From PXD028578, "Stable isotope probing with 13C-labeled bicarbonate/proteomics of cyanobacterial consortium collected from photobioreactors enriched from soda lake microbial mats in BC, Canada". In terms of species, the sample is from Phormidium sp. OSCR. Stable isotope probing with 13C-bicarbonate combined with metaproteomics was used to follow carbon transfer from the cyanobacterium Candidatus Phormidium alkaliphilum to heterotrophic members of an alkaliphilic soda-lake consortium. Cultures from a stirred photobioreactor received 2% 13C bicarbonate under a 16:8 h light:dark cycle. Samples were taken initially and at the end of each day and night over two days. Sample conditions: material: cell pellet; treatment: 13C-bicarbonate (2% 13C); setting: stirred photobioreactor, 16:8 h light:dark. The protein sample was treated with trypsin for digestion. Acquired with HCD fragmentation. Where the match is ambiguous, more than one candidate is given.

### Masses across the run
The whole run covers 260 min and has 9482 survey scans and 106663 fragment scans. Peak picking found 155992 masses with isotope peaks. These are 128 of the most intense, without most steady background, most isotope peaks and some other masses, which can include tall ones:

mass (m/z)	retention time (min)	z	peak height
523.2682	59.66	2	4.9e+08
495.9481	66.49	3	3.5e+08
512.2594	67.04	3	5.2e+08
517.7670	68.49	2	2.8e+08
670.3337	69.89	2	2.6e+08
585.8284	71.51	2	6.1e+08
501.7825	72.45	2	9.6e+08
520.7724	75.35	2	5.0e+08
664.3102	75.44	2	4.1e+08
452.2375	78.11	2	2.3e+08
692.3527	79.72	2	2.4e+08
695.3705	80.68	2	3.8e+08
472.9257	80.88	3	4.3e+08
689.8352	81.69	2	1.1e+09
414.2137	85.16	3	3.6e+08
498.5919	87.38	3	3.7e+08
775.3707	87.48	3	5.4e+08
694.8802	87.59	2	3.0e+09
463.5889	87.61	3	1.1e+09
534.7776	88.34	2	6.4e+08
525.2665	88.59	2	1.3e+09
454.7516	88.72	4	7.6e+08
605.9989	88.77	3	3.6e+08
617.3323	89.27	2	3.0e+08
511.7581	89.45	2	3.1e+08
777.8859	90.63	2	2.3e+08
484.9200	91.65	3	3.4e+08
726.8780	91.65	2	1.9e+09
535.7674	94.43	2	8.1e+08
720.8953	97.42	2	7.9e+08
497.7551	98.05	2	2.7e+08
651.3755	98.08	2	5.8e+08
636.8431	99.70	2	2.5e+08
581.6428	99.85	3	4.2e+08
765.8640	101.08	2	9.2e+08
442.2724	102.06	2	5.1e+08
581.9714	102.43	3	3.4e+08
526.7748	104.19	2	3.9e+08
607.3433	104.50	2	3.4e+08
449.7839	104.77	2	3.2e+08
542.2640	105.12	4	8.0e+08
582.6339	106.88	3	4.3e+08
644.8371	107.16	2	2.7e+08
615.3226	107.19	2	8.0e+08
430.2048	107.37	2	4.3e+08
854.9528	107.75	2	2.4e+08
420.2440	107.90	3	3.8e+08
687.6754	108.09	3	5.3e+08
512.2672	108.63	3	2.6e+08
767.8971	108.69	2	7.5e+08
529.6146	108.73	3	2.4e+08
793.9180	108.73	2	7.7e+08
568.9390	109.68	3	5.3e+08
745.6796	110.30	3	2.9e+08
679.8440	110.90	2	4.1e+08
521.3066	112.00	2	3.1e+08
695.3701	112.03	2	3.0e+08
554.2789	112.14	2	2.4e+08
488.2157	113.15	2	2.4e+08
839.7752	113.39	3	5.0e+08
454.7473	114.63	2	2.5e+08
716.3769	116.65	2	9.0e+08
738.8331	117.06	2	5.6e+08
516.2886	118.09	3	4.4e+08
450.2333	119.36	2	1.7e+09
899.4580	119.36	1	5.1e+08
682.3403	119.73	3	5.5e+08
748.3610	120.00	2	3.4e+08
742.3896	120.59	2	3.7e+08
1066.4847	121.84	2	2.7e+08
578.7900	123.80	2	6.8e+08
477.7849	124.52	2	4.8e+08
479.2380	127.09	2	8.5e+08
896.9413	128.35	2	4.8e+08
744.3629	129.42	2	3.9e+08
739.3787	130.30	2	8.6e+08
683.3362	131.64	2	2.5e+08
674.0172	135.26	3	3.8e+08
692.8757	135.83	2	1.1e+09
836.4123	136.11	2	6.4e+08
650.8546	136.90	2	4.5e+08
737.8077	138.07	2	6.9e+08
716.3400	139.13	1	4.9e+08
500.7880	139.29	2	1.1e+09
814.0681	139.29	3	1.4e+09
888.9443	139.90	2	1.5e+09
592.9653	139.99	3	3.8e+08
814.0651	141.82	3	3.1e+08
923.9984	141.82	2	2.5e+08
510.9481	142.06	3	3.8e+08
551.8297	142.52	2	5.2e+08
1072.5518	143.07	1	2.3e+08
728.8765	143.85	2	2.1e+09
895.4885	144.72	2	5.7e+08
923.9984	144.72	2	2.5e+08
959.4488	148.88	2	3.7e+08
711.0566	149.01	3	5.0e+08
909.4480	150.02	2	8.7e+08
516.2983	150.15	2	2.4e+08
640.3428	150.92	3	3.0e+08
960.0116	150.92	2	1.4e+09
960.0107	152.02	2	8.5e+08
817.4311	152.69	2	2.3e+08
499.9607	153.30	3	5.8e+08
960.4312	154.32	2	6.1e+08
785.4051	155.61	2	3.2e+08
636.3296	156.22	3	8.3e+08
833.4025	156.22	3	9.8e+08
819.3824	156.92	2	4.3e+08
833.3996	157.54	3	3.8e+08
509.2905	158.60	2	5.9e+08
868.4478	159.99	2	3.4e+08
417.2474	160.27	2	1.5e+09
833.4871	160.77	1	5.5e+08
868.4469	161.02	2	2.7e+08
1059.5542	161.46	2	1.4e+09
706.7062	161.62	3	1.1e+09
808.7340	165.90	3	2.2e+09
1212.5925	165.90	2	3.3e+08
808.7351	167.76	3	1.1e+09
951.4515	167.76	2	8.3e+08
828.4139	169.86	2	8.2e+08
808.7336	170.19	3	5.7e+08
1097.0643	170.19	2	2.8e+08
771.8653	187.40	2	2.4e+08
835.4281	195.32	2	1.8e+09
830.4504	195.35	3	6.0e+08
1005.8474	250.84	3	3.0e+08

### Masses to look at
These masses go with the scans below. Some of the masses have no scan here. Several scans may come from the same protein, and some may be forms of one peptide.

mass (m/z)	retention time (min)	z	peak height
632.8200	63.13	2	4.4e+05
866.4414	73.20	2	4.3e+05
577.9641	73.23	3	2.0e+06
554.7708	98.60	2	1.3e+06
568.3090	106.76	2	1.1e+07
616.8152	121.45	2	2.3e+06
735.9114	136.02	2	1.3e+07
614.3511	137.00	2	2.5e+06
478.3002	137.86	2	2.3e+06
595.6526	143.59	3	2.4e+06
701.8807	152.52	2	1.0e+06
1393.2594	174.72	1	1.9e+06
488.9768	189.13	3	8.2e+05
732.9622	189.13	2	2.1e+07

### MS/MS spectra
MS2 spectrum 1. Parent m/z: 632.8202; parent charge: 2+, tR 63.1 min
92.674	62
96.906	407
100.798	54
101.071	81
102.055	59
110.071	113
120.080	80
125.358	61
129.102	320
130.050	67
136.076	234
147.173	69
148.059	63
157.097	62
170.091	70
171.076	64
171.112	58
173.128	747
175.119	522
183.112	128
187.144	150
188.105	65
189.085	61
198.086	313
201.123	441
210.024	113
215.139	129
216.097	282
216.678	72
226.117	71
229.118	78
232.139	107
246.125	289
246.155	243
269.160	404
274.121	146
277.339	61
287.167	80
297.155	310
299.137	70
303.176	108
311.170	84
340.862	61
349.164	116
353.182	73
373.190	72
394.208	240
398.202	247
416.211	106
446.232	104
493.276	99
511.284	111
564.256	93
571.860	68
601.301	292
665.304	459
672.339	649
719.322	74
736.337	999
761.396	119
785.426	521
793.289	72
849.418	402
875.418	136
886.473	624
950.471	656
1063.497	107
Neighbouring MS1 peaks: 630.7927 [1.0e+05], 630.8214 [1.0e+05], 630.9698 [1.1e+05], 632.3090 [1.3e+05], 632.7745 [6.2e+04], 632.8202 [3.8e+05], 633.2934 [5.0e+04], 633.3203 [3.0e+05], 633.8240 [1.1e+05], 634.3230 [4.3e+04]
Fragment annotation:
  175.119 y1
  232.139 y2
  303.176 y3
  564.256 y5
  665.304 y6
  736.337 y7
  849.418 y8
  950.471 y9
  216.097 b3
  416.211 b5
  601.301 y6-CH4SO
  672.339 y7-CH4SO
  719.322 y7-NH3
  785.426 y8-CH4SO
  886.473 y9-CH4SO
  198.086 b3-H2O
  297.155 b4-H2O
  398.202 b5-H2O
  511.284 b6-H2O
  188.105 a3
Call: GGTVTIATNM(+15.99)AGR, probability 98%

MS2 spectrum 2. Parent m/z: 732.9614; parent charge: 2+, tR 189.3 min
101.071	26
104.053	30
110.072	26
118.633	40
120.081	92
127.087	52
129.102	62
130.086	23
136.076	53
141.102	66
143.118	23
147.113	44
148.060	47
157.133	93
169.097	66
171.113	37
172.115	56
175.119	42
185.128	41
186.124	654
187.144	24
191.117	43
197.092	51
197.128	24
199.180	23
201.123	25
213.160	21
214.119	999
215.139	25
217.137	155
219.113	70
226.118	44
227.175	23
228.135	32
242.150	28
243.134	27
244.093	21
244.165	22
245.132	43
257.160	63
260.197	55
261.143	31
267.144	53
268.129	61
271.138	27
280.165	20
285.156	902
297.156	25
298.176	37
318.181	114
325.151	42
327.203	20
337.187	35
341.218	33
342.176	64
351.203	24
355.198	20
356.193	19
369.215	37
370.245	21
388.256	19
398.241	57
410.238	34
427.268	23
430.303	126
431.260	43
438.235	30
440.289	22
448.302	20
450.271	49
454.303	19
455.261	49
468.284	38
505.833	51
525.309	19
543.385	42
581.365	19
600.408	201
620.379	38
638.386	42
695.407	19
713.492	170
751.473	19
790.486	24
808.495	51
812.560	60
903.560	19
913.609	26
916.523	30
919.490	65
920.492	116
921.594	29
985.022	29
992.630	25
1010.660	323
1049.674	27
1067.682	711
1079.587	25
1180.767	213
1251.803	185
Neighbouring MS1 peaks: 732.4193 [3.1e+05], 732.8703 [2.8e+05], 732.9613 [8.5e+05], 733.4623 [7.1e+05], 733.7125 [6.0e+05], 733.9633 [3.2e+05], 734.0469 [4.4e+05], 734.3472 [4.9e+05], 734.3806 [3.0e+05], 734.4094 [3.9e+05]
Fragment annotation:
  147.113 y1
  260.197 y2
  430.303 y4
  543.385 y5
  600.408 y6
  713.492 y7
  812.560 y8
  913.609 y9
  1010.660 y10
  505.833 y10^2
  1067.682 y11
  1180.767 y12
  1251.803 y13
  214.119 b2
  285.156 b3
  398.241 b4
  455.261 b5
  129.102 y1-H2O
  130.086 y1-NH3
  448.302 y9-H2O^2
  1049.674 y11-H2O
  197.092 b2-NH3
  267.144 b3-H2O
  268.129 b3-NH3
  438.235 b5-NH3
  186.124 a2
  257.160 a3
  370.245 a4
  427.268 a5
  143.118 VA-CO internal
  157.133 AI-CO internal
  171.113 VA internal
  185.128 AI internal
  199.180 IL-CO internal
  201.123 TV internal
  213.160 VI internal
  227.175 IL internal
  228.135 GIG internal
  242.150 AIG internal
  280.165 PTV-H2O internal
  298.176 PTV internal
  341.218 VAIG internal
  355.198 GPTV internal
  369.215 IGPT internal
  468.284 PTVIG internal
  581.365 PTVIGI internal
Call: NVAIGPTVIGIGILK, probability 99%

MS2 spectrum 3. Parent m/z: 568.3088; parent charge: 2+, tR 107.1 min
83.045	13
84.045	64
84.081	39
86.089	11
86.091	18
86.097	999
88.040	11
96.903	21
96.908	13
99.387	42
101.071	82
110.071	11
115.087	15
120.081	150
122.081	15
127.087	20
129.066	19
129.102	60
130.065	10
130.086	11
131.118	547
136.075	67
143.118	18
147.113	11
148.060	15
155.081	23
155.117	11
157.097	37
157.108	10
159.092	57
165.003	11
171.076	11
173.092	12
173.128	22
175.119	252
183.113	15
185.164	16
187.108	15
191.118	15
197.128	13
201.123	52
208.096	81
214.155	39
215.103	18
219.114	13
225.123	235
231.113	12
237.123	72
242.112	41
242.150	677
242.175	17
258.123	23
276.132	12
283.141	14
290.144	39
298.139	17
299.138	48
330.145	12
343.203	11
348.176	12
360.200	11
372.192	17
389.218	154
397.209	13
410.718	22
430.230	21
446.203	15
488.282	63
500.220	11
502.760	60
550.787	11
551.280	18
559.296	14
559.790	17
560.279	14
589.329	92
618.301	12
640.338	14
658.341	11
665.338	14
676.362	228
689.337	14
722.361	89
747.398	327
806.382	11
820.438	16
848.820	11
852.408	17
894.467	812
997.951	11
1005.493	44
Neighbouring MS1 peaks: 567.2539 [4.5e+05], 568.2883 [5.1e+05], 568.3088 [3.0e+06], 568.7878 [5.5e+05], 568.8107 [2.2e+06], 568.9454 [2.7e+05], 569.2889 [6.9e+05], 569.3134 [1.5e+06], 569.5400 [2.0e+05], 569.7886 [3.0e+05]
Fragment annotation:
  175.119 y1
  290.144 y2
  488.282 y4
  589.329 y5
  676.362 y6
  894.467 y8
  242.150 b2
  389.218 b3
  747.398 b7
  157.108 y1-H2O
  1005.493 y9-NH3
  502.760 y9-H2O^2
  225.123 b2-NH3
  372.192 b3-NH3
  214.155 a2
  559.790 precursor-NH3^2
  173.128 TV-CO internal
  183.113 TV-H2O internal
  187.108 VD-CO internal
  191.118 FA-CO internal
  201.123 TV internal
  215.103 VD internal
  219.114 FA internal
  276.132 QF internal
  84.045 Imm-Q-NH3
  86.097 Imm-L/I
  88.040 Imm-D
  101.071 Imm-Q
  120.081 Imm-F
Call: LQFASTVVDR, probability 99%

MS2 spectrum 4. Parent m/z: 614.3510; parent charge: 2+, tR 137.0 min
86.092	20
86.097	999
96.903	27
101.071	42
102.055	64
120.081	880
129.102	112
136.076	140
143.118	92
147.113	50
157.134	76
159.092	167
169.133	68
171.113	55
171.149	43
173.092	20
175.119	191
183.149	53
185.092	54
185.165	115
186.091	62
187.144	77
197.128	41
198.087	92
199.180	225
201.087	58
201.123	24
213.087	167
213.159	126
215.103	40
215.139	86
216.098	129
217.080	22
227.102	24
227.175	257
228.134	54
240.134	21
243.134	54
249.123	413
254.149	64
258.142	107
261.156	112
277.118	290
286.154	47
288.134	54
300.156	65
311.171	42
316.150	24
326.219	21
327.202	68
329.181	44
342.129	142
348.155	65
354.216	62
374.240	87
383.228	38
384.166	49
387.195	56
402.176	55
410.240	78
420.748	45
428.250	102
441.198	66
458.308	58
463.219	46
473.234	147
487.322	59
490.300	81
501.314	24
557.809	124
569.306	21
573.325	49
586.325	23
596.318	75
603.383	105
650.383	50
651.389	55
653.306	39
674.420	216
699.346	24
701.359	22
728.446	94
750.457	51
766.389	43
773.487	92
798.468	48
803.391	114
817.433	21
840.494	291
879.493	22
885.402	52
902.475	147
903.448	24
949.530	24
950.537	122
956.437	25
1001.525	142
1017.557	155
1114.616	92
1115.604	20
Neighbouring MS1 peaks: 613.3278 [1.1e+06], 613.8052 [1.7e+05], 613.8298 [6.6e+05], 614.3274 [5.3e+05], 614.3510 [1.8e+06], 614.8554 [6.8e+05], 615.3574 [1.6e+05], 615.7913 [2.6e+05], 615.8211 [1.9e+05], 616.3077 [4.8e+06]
Fragment annotation:
  175.119 y1
  458.308 y4
  803.391 y7
  1001.525 y9
  1114.616 y10
  557.809 y10^2
  227.175 b2
  199.180 a2
  300.156 DIA internal
  86.097 Imm-L/I
Call: ILVVDDDIAVR, probability 90%; else IPDEVALTLTR, probability 5%
Probably mixed in: FEAEVYILNK, charge 2, m/z 613.33; its peaks: y1 147.113, y2 261.156, b2 277.118, b3 348.155, y3 374.240, y4 487.322, y5 650.383, y8 949.530

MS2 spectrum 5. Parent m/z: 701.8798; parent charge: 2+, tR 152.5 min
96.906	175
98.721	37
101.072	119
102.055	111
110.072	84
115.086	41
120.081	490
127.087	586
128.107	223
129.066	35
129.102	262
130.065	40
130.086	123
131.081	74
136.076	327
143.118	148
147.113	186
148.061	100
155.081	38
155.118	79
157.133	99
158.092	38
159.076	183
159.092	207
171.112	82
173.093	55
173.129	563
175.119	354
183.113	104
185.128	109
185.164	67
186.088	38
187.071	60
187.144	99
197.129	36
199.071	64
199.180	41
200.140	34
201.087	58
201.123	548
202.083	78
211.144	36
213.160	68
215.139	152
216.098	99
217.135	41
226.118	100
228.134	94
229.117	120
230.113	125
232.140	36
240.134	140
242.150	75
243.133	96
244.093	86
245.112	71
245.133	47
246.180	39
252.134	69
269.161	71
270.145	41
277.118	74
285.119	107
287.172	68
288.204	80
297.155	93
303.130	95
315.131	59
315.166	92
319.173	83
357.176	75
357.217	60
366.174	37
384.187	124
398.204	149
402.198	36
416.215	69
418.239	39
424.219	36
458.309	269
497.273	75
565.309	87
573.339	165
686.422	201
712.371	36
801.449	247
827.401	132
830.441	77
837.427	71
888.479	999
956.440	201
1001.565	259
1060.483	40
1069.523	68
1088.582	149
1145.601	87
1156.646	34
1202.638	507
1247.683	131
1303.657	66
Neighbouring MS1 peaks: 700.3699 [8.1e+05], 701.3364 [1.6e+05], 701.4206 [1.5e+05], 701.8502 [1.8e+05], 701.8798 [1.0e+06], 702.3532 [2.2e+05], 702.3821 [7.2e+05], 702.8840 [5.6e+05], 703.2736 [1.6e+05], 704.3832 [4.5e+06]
Fragment annotation: -
Call: no reliable match

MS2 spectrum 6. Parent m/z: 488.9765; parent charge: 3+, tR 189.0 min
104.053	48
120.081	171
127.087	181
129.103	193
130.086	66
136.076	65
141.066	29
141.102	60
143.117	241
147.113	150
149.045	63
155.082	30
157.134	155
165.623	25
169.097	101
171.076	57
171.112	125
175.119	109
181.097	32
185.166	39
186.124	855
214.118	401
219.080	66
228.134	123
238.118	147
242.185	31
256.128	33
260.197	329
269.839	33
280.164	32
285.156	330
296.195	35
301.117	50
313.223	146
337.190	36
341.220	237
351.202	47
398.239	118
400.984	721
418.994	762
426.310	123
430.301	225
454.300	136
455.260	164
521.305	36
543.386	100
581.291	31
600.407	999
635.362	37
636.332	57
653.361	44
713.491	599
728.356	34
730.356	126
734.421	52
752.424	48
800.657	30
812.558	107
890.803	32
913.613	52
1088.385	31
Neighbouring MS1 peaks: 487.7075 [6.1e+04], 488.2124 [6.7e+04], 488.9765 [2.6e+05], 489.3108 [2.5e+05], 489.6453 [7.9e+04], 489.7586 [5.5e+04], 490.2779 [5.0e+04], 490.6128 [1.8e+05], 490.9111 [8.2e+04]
Same neutral mass as scan 2, in a different charge state and at about the same time. The peaks in common include that scan's y1, y2, y4, y5, y6, y7, y8 and y9.
Fragment annotation:
  147.113 y1
  260.197 y2
  430.301 y4
  543.386 y5
  600.407 y6
  713.491 y7
  812.558 y8
  913.613 y9
  214.118 b2
  285.156 b3
  398.239 b4
  455.260 b5
  653.361 b7
  752.424 b8
  129.103 y1-H2O
  130.086 y1-NH3
  242.185 y2-H2O
  636.332 b7-NH3
  734.421 b8-H2O
  186.124 a2
  127.087 GP-CO internal
  143.117 VA-CO internal
  155.082 GP internal
  171.112 VA internal
  228.134 GIG internal
  238.118 GPT-H2O internal
  256.128 GPT internal
  341.220 VAIG internal
Call: NVAIGPTVIGIGILK, probability 99%

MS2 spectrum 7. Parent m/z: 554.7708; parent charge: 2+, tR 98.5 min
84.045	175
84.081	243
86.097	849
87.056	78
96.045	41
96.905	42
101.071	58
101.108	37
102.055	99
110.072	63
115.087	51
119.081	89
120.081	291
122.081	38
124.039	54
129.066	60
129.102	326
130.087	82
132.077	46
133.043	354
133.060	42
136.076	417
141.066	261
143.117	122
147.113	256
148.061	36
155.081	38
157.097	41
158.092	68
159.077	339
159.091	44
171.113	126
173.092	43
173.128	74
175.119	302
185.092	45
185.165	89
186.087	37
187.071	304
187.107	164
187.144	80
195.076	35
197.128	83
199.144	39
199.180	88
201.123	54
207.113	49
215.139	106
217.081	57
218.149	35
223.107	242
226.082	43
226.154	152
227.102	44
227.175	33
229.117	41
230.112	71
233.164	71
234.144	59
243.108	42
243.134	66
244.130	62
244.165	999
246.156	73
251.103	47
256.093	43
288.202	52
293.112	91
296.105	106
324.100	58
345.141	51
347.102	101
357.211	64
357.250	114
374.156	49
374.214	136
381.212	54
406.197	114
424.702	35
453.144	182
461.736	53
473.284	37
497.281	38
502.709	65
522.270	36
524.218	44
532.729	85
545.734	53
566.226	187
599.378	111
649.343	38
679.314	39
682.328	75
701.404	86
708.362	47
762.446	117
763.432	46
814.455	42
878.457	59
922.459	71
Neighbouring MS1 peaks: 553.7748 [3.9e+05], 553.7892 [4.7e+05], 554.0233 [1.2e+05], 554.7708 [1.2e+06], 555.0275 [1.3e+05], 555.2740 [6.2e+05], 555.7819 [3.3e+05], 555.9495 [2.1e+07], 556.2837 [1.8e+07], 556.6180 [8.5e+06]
Fragment annotation:
  147.113 y1
  244.165 y2
  357.250 y3
  599.378 y5
  762.446 y6
  461.736 y7^2
  187.071 b2
  347.102 b3
  129.102 y1-H2O
  130.087 y1-NH3
  226.154 y2-H2O
  159.077 a2
  406.197 YEI internal
  453.144 EC(+57.02)Y internal
  566.226 C(+57.02)YEI internal
  84.045 Imm-E-H2O
  84.081 Imm-K-NH3
  86.097 Imm-L/I
  101.108 Imm-K
  102.055 Imm-E
  133.043 Imm-C(cam)
  136.076 Imm-Y
Call: GEC(+57.02)YEIIPK, probability 99%

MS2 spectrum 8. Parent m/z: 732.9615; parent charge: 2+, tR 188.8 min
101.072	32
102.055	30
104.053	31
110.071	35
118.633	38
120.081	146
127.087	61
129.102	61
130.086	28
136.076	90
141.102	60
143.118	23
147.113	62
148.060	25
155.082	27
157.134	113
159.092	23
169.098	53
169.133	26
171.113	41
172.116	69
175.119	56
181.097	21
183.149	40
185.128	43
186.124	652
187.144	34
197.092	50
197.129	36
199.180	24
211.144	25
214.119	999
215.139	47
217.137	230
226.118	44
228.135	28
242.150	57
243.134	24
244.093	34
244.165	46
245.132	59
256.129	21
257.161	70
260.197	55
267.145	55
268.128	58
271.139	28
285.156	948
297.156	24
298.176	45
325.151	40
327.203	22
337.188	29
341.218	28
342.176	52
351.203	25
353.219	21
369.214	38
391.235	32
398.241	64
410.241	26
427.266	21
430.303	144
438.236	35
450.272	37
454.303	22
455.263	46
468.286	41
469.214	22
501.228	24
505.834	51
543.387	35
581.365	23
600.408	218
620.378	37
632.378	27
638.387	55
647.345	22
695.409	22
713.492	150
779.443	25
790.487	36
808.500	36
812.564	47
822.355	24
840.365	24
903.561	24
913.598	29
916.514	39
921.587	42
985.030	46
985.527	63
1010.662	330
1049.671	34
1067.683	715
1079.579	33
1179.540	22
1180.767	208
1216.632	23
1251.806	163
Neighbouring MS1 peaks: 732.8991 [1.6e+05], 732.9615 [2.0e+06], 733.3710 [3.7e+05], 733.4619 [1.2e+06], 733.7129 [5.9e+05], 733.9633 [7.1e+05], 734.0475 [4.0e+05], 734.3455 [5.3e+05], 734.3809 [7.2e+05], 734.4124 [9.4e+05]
The same precursor as scan 2. The peaks in common include scan 2's y6, y7, y8, y10, y10^2, y11, y12 and y13.
Fragment annotation:
  147.113 y1
  260.197 y2
  430.303 y4
  543.387 y5
  600.408 y6
  713.492 y7
  812.564 y8
  1010.662 y10
  505.834 y10^2
  1067.683 y11
  1180.767 y12
  1251.806 y13
  214.119 b2
  285.156 b3
  398.241 b4
  455.263 b5
  129.102 y1-H2O
  130.086 y1-NH3
  1049.671 y11-H2O
  197.092 b2-NH3
  267.145 b3-H2O
  268.128 b3-NH3
  438.236 b5-NH3
  186.124 a2
  257.161 a3
  427.266 a5
  127.087 GP-CO internal
  143.118 VA-CO internal
  155.082 GP internal
  157.134 AI-CO internal
  171.113 VA internal
  185.128 AI internal
  228.135 GIG internal
  242.150 AIG internal
  256.129 GPT internal
  298.176 PTV internal
  341.218 VAIG internal
  369.214 IGPT internal
  581.365 PTVIGI internal
Call: NVAIGPTVIGIGILK, probability 99%

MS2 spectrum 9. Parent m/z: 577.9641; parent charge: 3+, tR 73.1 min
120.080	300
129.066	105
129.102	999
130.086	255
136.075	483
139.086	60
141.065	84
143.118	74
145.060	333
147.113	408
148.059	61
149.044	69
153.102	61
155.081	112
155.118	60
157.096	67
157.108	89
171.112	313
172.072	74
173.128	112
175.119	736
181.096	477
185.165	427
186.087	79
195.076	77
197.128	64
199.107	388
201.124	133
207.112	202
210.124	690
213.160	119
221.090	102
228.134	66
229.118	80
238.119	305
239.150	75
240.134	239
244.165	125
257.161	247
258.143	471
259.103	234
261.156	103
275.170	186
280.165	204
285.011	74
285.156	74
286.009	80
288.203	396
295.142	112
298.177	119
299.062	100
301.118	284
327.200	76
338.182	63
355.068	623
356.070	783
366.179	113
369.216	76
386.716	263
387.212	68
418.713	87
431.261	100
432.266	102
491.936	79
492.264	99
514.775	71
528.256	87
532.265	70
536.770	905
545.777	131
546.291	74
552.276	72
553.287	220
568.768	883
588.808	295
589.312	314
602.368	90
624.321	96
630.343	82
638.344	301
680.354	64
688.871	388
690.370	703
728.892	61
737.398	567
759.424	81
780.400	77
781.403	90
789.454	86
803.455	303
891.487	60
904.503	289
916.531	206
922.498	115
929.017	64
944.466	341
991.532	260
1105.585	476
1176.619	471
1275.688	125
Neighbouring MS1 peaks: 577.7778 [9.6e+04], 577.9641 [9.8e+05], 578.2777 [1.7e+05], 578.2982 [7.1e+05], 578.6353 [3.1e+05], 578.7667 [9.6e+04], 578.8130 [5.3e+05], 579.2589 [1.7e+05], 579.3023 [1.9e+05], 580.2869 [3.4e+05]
Fragment annotation:
  175.119 y1
  690.370 y5
  803.455 y6
  904.503 y7
  991.532 y8
  1105.585 y9
  553.287 y9^2
  1176.619 y10
  588.808 y10^2
  1275.688 y11
  638.344 y11^2
  688.871 y12^2
  737.398 y13^2
  491.936 y13^3
  145.060 b2
  259.103 b3
  157.108 y1-H2O
  680.354 y12-NH3^2
  280.165 PTV-H2O internal
  285.156 VAN internal
  298.177 PTV internal
  589.312 y10^2 isotope
Call: SGNPTVANSTLLNC(+57.02)KR, probability 99%

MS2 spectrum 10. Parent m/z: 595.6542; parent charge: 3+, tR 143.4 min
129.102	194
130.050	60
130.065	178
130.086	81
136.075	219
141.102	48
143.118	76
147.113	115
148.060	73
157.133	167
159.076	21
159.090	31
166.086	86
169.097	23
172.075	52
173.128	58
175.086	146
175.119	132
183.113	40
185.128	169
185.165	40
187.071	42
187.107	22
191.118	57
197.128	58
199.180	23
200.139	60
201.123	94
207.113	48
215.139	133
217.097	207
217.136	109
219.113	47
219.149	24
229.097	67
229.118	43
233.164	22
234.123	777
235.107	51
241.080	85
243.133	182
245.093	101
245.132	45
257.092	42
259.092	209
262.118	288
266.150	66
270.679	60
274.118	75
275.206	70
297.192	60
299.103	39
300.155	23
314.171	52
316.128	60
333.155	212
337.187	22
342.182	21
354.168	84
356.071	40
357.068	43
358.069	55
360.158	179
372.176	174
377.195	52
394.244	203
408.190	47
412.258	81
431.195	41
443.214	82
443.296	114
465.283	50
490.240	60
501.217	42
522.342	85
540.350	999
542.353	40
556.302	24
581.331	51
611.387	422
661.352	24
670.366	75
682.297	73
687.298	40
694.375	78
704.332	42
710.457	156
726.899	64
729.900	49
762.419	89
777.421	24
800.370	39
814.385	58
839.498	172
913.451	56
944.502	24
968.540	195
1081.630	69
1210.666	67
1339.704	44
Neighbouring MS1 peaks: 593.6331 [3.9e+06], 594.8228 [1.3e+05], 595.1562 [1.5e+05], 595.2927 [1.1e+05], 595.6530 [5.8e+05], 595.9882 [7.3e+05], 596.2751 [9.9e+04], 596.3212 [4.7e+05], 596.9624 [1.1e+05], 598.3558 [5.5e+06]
Fragment annotation:
  147.113 y1
  275.206 y2
  443.296 y4
  540.350 y5
  270.679 y5^2
  611.387 y6
  710.457 y7
  839.498 y8
  968.540 y9
  1081.630 y10
  1210.666 y11
  1339.704 y12
  726.899 y13^2
  762.419 y14^2
  262.118 b2
  333.155 b3
  129.102 y1-H2O
  130.086 y1-NH3
  661.352 y12-H2O^2
  245.093 b2-NH3
  316.128 b3-NH3
  687.298 b6-NH3
  234.123 a2
  141.102 AP-CO internal
  157.133 AL-CO internal
  169.097 AP internal
  185.128 AL internal
  191.118 FA-CO internal
  200.139 AK internal
  201.123 EV-CO internal
  215.139 LE-CO internal
  219.113 FA internal
  229.118 EV internal
  241.080 EE-H2O internal
  243.133 LE internal
  259.092 EE internal
  266.150 APP internal
  297.192 PAK internal
  300.155 EVA internal
  314.171 ALE internal
  337.187 APPA internal
  354.168 LEE-H2O internal
  372.176 LEE internal
  394.244 PPAK internal
  443.214 ALEE internal
  501.217 EELE internal
Call: NFALEELEEVAPPAKK, probability 99%

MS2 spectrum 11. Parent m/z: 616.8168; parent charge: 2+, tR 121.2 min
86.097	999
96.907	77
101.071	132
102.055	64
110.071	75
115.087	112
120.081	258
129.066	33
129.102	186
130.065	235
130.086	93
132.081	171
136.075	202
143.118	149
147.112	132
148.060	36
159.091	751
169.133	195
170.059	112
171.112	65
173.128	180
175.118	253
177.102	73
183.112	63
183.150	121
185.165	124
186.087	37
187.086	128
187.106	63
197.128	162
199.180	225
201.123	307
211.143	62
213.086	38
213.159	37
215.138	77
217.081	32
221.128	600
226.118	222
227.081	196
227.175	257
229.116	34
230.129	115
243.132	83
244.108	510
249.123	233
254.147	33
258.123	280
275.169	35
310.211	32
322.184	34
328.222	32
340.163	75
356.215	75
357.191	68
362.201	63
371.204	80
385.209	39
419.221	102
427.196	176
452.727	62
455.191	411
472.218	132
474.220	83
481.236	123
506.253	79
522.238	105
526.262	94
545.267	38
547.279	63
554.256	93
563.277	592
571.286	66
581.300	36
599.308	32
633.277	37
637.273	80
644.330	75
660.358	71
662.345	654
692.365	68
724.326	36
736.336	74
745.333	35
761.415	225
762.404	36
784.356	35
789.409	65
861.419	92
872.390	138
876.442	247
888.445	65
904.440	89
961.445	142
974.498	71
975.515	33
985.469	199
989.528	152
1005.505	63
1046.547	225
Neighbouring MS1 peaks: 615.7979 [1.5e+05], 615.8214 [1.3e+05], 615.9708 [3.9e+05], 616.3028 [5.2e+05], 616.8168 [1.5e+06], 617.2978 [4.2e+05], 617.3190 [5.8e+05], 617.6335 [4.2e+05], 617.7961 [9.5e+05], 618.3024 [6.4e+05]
Fragment annotation:
  147.112 y1
  275.169 y2
  362.201 y3
  419.221 y4
  506.253 y5
  563.277 y6
  662.345 y7
  761.415 y8
  876.442 y9
  989.528 y10
  1046.547 y11
  244.108 b2
  357.191 b3
  472.218 b4
  571.286 b5
  129.102 y1-H2O
  130.086 y1-NH3
  545.267 y6-H2O
  644.330 y7-H2O
  385.209 GLDV internal
  86.097 Imm-L/I
  101.071 Imm-Q
  159.091 Imm-W
Call: WGLDVVGSGSQK, probability 99%

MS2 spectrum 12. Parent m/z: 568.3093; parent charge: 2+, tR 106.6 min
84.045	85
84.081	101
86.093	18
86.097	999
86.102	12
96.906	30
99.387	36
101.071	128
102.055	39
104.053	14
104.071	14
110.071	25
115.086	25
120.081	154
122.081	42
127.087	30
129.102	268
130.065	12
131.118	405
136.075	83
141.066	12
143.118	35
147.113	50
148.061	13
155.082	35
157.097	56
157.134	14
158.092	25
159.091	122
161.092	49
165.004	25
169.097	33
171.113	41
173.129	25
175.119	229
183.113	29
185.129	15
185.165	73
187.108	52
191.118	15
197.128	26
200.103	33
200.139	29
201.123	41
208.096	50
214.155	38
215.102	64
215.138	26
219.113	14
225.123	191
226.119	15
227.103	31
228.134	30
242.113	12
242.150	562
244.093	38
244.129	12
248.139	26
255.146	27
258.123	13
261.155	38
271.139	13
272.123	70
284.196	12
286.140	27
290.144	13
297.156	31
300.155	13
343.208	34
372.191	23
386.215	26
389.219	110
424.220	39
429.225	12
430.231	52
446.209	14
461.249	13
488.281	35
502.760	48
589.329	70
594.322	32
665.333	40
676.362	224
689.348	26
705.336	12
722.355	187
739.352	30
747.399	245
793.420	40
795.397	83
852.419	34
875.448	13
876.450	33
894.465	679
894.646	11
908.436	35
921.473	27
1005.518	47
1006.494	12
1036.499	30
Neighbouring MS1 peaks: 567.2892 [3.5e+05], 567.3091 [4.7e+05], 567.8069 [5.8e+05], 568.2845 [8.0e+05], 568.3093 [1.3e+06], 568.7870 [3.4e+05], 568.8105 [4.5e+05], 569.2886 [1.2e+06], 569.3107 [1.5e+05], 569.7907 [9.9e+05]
The same precursor as scan 3. The peaks in common include that scan's b3, b7, y1, y2, y4, y5, y6 and y8.
Fragment annotation:
  175.119 y1
  290.144 y2
  488.281 y4
  589.329 y5
  676.362 y6
  894.465 y8
  242.150 b2
  389.219 b3
  747.399 b7
  158.092 y1-NH3
  876.450 y8-H2O
  502.760 y9-H2O^2
  225.123 b2-NH3
  372.191 b3-NH3
  214.155 a2
  173.129 TV-CO internal
  183.113 TV-H2O internal
  187.108 VD-CO internal
  191.118 FA-CO internal
  201.123 TV internal
  215.102 VD internal
  219.113 FA internal
  84.045 Imm-Q-NH3
  86.097 Imm-L/I
  101.071 Imm-Q
  120.081 Imm-F
Call: LQFASTVVDR, probability 99%

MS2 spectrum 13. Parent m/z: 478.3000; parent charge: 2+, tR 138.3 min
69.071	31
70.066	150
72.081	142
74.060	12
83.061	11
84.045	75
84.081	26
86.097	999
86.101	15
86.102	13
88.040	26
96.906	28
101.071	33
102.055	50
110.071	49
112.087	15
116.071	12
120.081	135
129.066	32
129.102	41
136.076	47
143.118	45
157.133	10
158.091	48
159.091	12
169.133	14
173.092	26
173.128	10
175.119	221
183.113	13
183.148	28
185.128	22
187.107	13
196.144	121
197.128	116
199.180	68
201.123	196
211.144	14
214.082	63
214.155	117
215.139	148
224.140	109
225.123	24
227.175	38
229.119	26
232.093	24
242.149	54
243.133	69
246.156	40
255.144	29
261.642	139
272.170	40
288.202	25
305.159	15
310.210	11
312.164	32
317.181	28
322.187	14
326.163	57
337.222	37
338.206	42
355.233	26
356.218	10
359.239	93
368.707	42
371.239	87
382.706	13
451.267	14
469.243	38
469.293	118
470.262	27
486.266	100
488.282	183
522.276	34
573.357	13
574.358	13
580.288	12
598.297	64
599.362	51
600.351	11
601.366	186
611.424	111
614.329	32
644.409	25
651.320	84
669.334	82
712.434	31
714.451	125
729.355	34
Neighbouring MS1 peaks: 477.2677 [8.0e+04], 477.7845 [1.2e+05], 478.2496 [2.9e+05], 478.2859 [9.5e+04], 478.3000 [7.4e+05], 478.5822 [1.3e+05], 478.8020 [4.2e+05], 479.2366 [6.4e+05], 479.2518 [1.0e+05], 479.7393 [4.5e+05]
Fragment annotation:
  175.119 y1
  246.156 y2
  359.239 y3
  488.282 y4
  601.366 y5
  714.451 y6
  242.149 b2
  355.233 b3
  158.091 y1-NH3
  224.140 b2-H2O
  225.123 b2-NH3
  337.222 b3-H2O
  338.206 b3-NH3
  101.071 a1
  214.155 a2
  469.293 precursor-H2O^2
  157.133 LA-CO internal
  185.128 LA internal
  199.180 LL-CO internal
  215.139 LE-CO internal
  227.175 LL internal
  243.133 LE internal
  356.218 LLE internal
  84.045 Imm-E-H2O
  86.097 Imm-L/I
  102.055 Imm-E
  112.087 Imm-R-NH3
Call: QLLLELAR, probability 95%
Source protein: Inorganic pyrophosphatase (Osc7112_0338, K9VBW7, Phormidium nigroviride)
Probably mixed in: HRLDEIAEFFR, charge 3, m/z 478.25; its peaks: y2 322.187, b4 522.276, y4 598.297, b5 651.320, y5 669.334

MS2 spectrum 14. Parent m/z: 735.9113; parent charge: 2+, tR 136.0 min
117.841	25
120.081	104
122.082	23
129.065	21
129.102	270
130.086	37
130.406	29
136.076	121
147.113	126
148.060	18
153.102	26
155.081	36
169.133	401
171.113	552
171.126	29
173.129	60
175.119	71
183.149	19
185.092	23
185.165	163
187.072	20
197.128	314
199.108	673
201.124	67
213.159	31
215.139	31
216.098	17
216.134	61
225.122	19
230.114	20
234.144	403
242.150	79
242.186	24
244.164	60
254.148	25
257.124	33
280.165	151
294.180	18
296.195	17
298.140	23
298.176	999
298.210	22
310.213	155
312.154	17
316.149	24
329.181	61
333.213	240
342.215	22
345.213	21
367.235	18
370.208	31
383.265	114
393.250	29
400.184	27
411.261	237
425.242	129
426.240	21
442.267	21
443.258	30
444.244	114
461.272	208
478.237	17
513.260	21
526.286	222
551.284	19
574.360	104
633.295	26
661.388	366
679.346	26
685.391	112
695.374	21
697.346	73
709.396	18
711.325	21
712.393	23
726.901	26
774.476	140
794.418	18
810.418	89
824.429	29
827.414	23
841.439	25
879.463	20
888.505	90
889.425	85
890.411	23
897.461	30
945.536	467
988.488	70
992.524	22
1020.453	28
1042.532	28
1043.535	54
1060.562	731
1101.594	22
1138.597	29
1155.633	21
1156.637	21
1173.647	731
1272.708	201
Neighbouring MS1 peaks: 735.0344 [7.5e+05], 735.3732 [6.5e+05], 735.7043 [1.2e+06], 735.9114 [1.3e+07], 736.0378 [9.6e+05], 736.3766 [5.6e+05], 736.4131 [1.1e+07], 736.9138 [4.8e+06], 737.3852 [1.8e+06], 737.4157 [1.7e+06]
Fragment annotation:
  147.113 y1
  234.144 y2
  333.213 y3
  461.272 y4
  574.360 y5
  661.388 y6
  774.476 y7
  888.505 y8
  945.536 y9
  1060.562 y10
  1173.647 y11
  1272.708 y12
  685.391 y13^2
  199.108 b2
  298.176 b3
  411.261 b4
  526.286 b5
  697.346 b7
  897.461 b9
  129.102 y1-H2O
  130.086 y1-NH3
  216.134 y2-H2O
  443.258 y4-H2O
  444.244 y4-NH3
  1043.535 y10-NH3
  1155.633 y11-H2O
  280.165 b3-H2O
  393.250 b4-H2O
  679.346 b7-H2O
  879.463 b9-H2O
  171.113 a2
  383.265 a4
  726.901 precursor-H2O^2
  169.133 PV-CO internal
  173.129 IS-CO internal
  185.165 VL-CO internal
  197.128 PV internal
  201.124 IS internal
  213.159 VL internal
  242.150 LQ internal
  310.213 PVL internal
  329.181 SLQ internal
  400.184 LDGN internal
  425.242 PVLD internal
  442.267 ISLQ internal
  1156.637 y11-H2O isotope
Call: TPVLDGNISLQVSK, probability 99%

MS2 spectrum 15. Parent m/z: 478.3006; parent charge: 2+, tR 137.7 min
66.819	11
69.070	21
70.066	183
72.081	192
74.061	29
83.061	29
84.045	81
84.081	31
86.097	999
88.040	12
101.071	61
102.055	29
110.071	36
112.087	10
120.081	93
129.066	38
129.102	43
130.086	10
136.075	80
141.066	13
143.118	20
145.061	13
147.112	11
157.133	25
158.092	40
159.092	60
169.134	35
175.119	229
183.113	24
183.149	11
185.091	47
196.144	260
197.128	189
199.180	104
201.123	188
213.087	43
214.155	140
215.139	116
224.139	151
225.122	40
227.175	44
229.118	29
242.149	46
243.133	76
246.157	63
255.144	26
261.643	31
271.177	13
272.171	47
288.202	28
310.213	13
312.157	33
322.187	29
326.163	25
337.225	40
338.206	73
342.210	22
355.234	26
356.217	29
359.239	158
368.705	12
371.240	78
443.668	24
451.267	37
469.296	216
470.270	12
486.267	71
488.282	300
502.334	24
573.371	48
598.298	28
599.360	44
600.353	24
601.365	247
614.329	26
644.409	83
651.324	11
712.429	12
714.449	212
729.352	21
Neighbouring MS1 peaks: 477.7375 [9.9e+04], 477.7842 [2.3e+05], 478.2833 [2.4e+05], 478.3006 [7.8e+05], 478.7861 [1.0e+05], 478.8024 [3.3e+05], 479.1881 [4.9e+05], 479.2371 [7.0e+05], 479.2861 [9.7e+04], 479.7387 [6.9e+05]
Same precursor as scan 13. The peaks in common include scan 13's b2, b3, y1, y2, y3, y4, y5 and y6.
Fragment annotation:
  175.119 y1
  246.157 y2
  359.239 y3
  488.282 y4
  601.365 y5
  714.449 y6
  242.149 b2
  355.234 b3
  158.092 y1-NH3
  342.210 y3-NH3
  470.270 y4-H2O
  224.139 b2-H2O
  225.122 b2-NH3
  337.225 b3-H2O
  338.206 b3-NH3
  101.071 a1
  214.155 a2
  469.296 precursor-H2O^2
  199.180 LL-CO internal
  215.139 LE-CO internal
  227.175 LL internal
  243.133 LE internal
  356.217 LLE internal
  84.045 Imm-E-H2O
  86.097 Imm-L/I
  102.055 Imm-E
  112.087 Imm-R-NH3
Call: QLLLELAR, probability 95%
Source protein: Inorganic pyrophosphatase (Osc7112_0338, K9VBW7, Phormidium nigroviride)

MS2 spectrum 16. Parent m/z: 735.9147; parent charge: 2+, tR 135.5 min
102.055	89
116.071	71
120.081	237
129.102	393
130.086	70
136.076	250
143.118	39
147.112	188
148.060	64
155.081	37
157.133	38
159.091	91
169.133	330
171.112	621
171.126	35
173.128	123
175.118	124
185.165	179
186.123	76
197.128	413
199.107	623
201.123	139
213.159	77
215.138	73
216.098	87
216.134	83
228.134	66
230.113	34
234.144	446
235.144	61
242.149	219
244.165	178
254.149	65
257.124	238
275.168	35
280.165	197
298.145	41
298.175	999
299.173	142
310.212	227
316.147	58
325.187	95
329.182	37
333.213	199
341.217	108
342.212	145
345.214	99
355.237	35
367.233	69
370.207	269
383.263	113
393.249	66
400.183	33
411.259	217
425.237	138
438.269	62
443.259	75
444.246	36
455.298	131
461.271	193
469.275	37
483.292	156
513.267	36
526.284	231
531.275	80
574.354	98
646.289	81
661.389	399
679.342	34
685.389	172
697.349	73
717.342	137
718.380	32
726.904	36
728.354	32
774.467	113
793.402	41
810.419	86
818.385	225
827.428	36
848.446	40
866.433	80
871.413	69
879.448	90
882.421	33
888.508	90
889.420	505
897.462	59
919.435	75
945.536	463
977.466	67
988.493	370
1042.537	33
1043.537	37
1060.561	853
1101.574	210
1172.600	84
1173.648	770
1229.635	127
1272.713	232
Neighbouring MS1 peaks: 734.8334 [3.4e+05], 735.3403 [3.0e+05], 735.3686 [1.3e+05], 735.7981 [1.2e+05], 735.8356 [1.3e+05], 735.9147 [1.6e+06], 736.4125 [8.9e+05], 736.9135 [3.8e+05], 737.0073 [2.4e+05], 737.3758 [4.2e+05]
Same precursor as scan 14. Recurring here: scan 14's y6, y7, y8, y9, y10, y11, y12 and y13^2.
Fragment annotation:
  147.112 y1
  234.144 y2
  333.213 y3
  461.271 y4
  574.354 y5
  661.389 y6
  774.467 y7
  888.508 y8
  945.536 y9
  1060.561 y10
  1173.648 y11
  1272.713 y12
  685.389 y13^2
  199.107 b2
  298.175 b3
  411.259 b4
  526.284 b5
  697.349 b7
  897.462 b9
  129.102 y1-H2O
  130.086 y1-NH3
  216.134 y2-H2O
  443.259 y4-H2O
  444.246 y4-NH3
  1043.537 y10-NH3
  280.165 b3-H2O
  393.249 b4-H2O
  679.342 b7-H2O
  793.402 b8-NH3
  879.448 b9-H2O
  171.112 a2
  383.263 a4
  726.904 precursor-H2O^2
  169.133 PV-CO internal
  173.128 IS-CO internal
  185.165 VL-CO internal
  197.128 PV internal
  201.123 IS internal
  213.159 VL internal
  228.134 NI internal
  242.149 LQ internal
  310.212 PVL internal
  329.182 SLQ internal
  341.217 LQV internal
  400.183 LDGN internal
  425.237 PVLD internal
Call: TPVLDGNISLQVSK, probability 99%

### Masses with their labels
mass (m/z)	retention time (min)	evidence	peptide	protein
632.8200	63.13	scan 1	GGTVTIATNM(+15.99)AGR	-
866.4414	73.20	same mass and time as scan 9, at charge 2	SGNPTVANSTLLNC(+57.02)KR	-
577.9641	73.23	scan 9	SGNPTVANSTLLNC(+57.02)KR	-
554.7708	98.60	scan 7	GEC(+57.02)YEIIPK	-
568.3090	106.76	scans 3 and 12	LQFASTVVDR	-
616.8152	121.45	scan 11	WGLDVVGSGSQK	-
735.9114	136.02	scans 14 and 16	TPVLDGNISLQVSK	-
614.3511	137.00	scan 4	ILVVDDDIAVR	-
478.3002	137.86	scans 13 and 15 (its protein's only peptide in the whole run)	QLLLELAR	Inorganic pyrophosphatase (K9VBW7) (rests on one peptide)
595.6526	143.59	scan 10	NFALEELEEVAPPAKK	-
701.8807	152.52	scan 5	unassigned	-
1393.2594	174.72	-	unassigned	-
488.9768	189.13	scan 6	NVAIGPTVIGIGILK	-
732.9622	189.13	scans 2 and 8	NVAIGPTVIGIGILK	-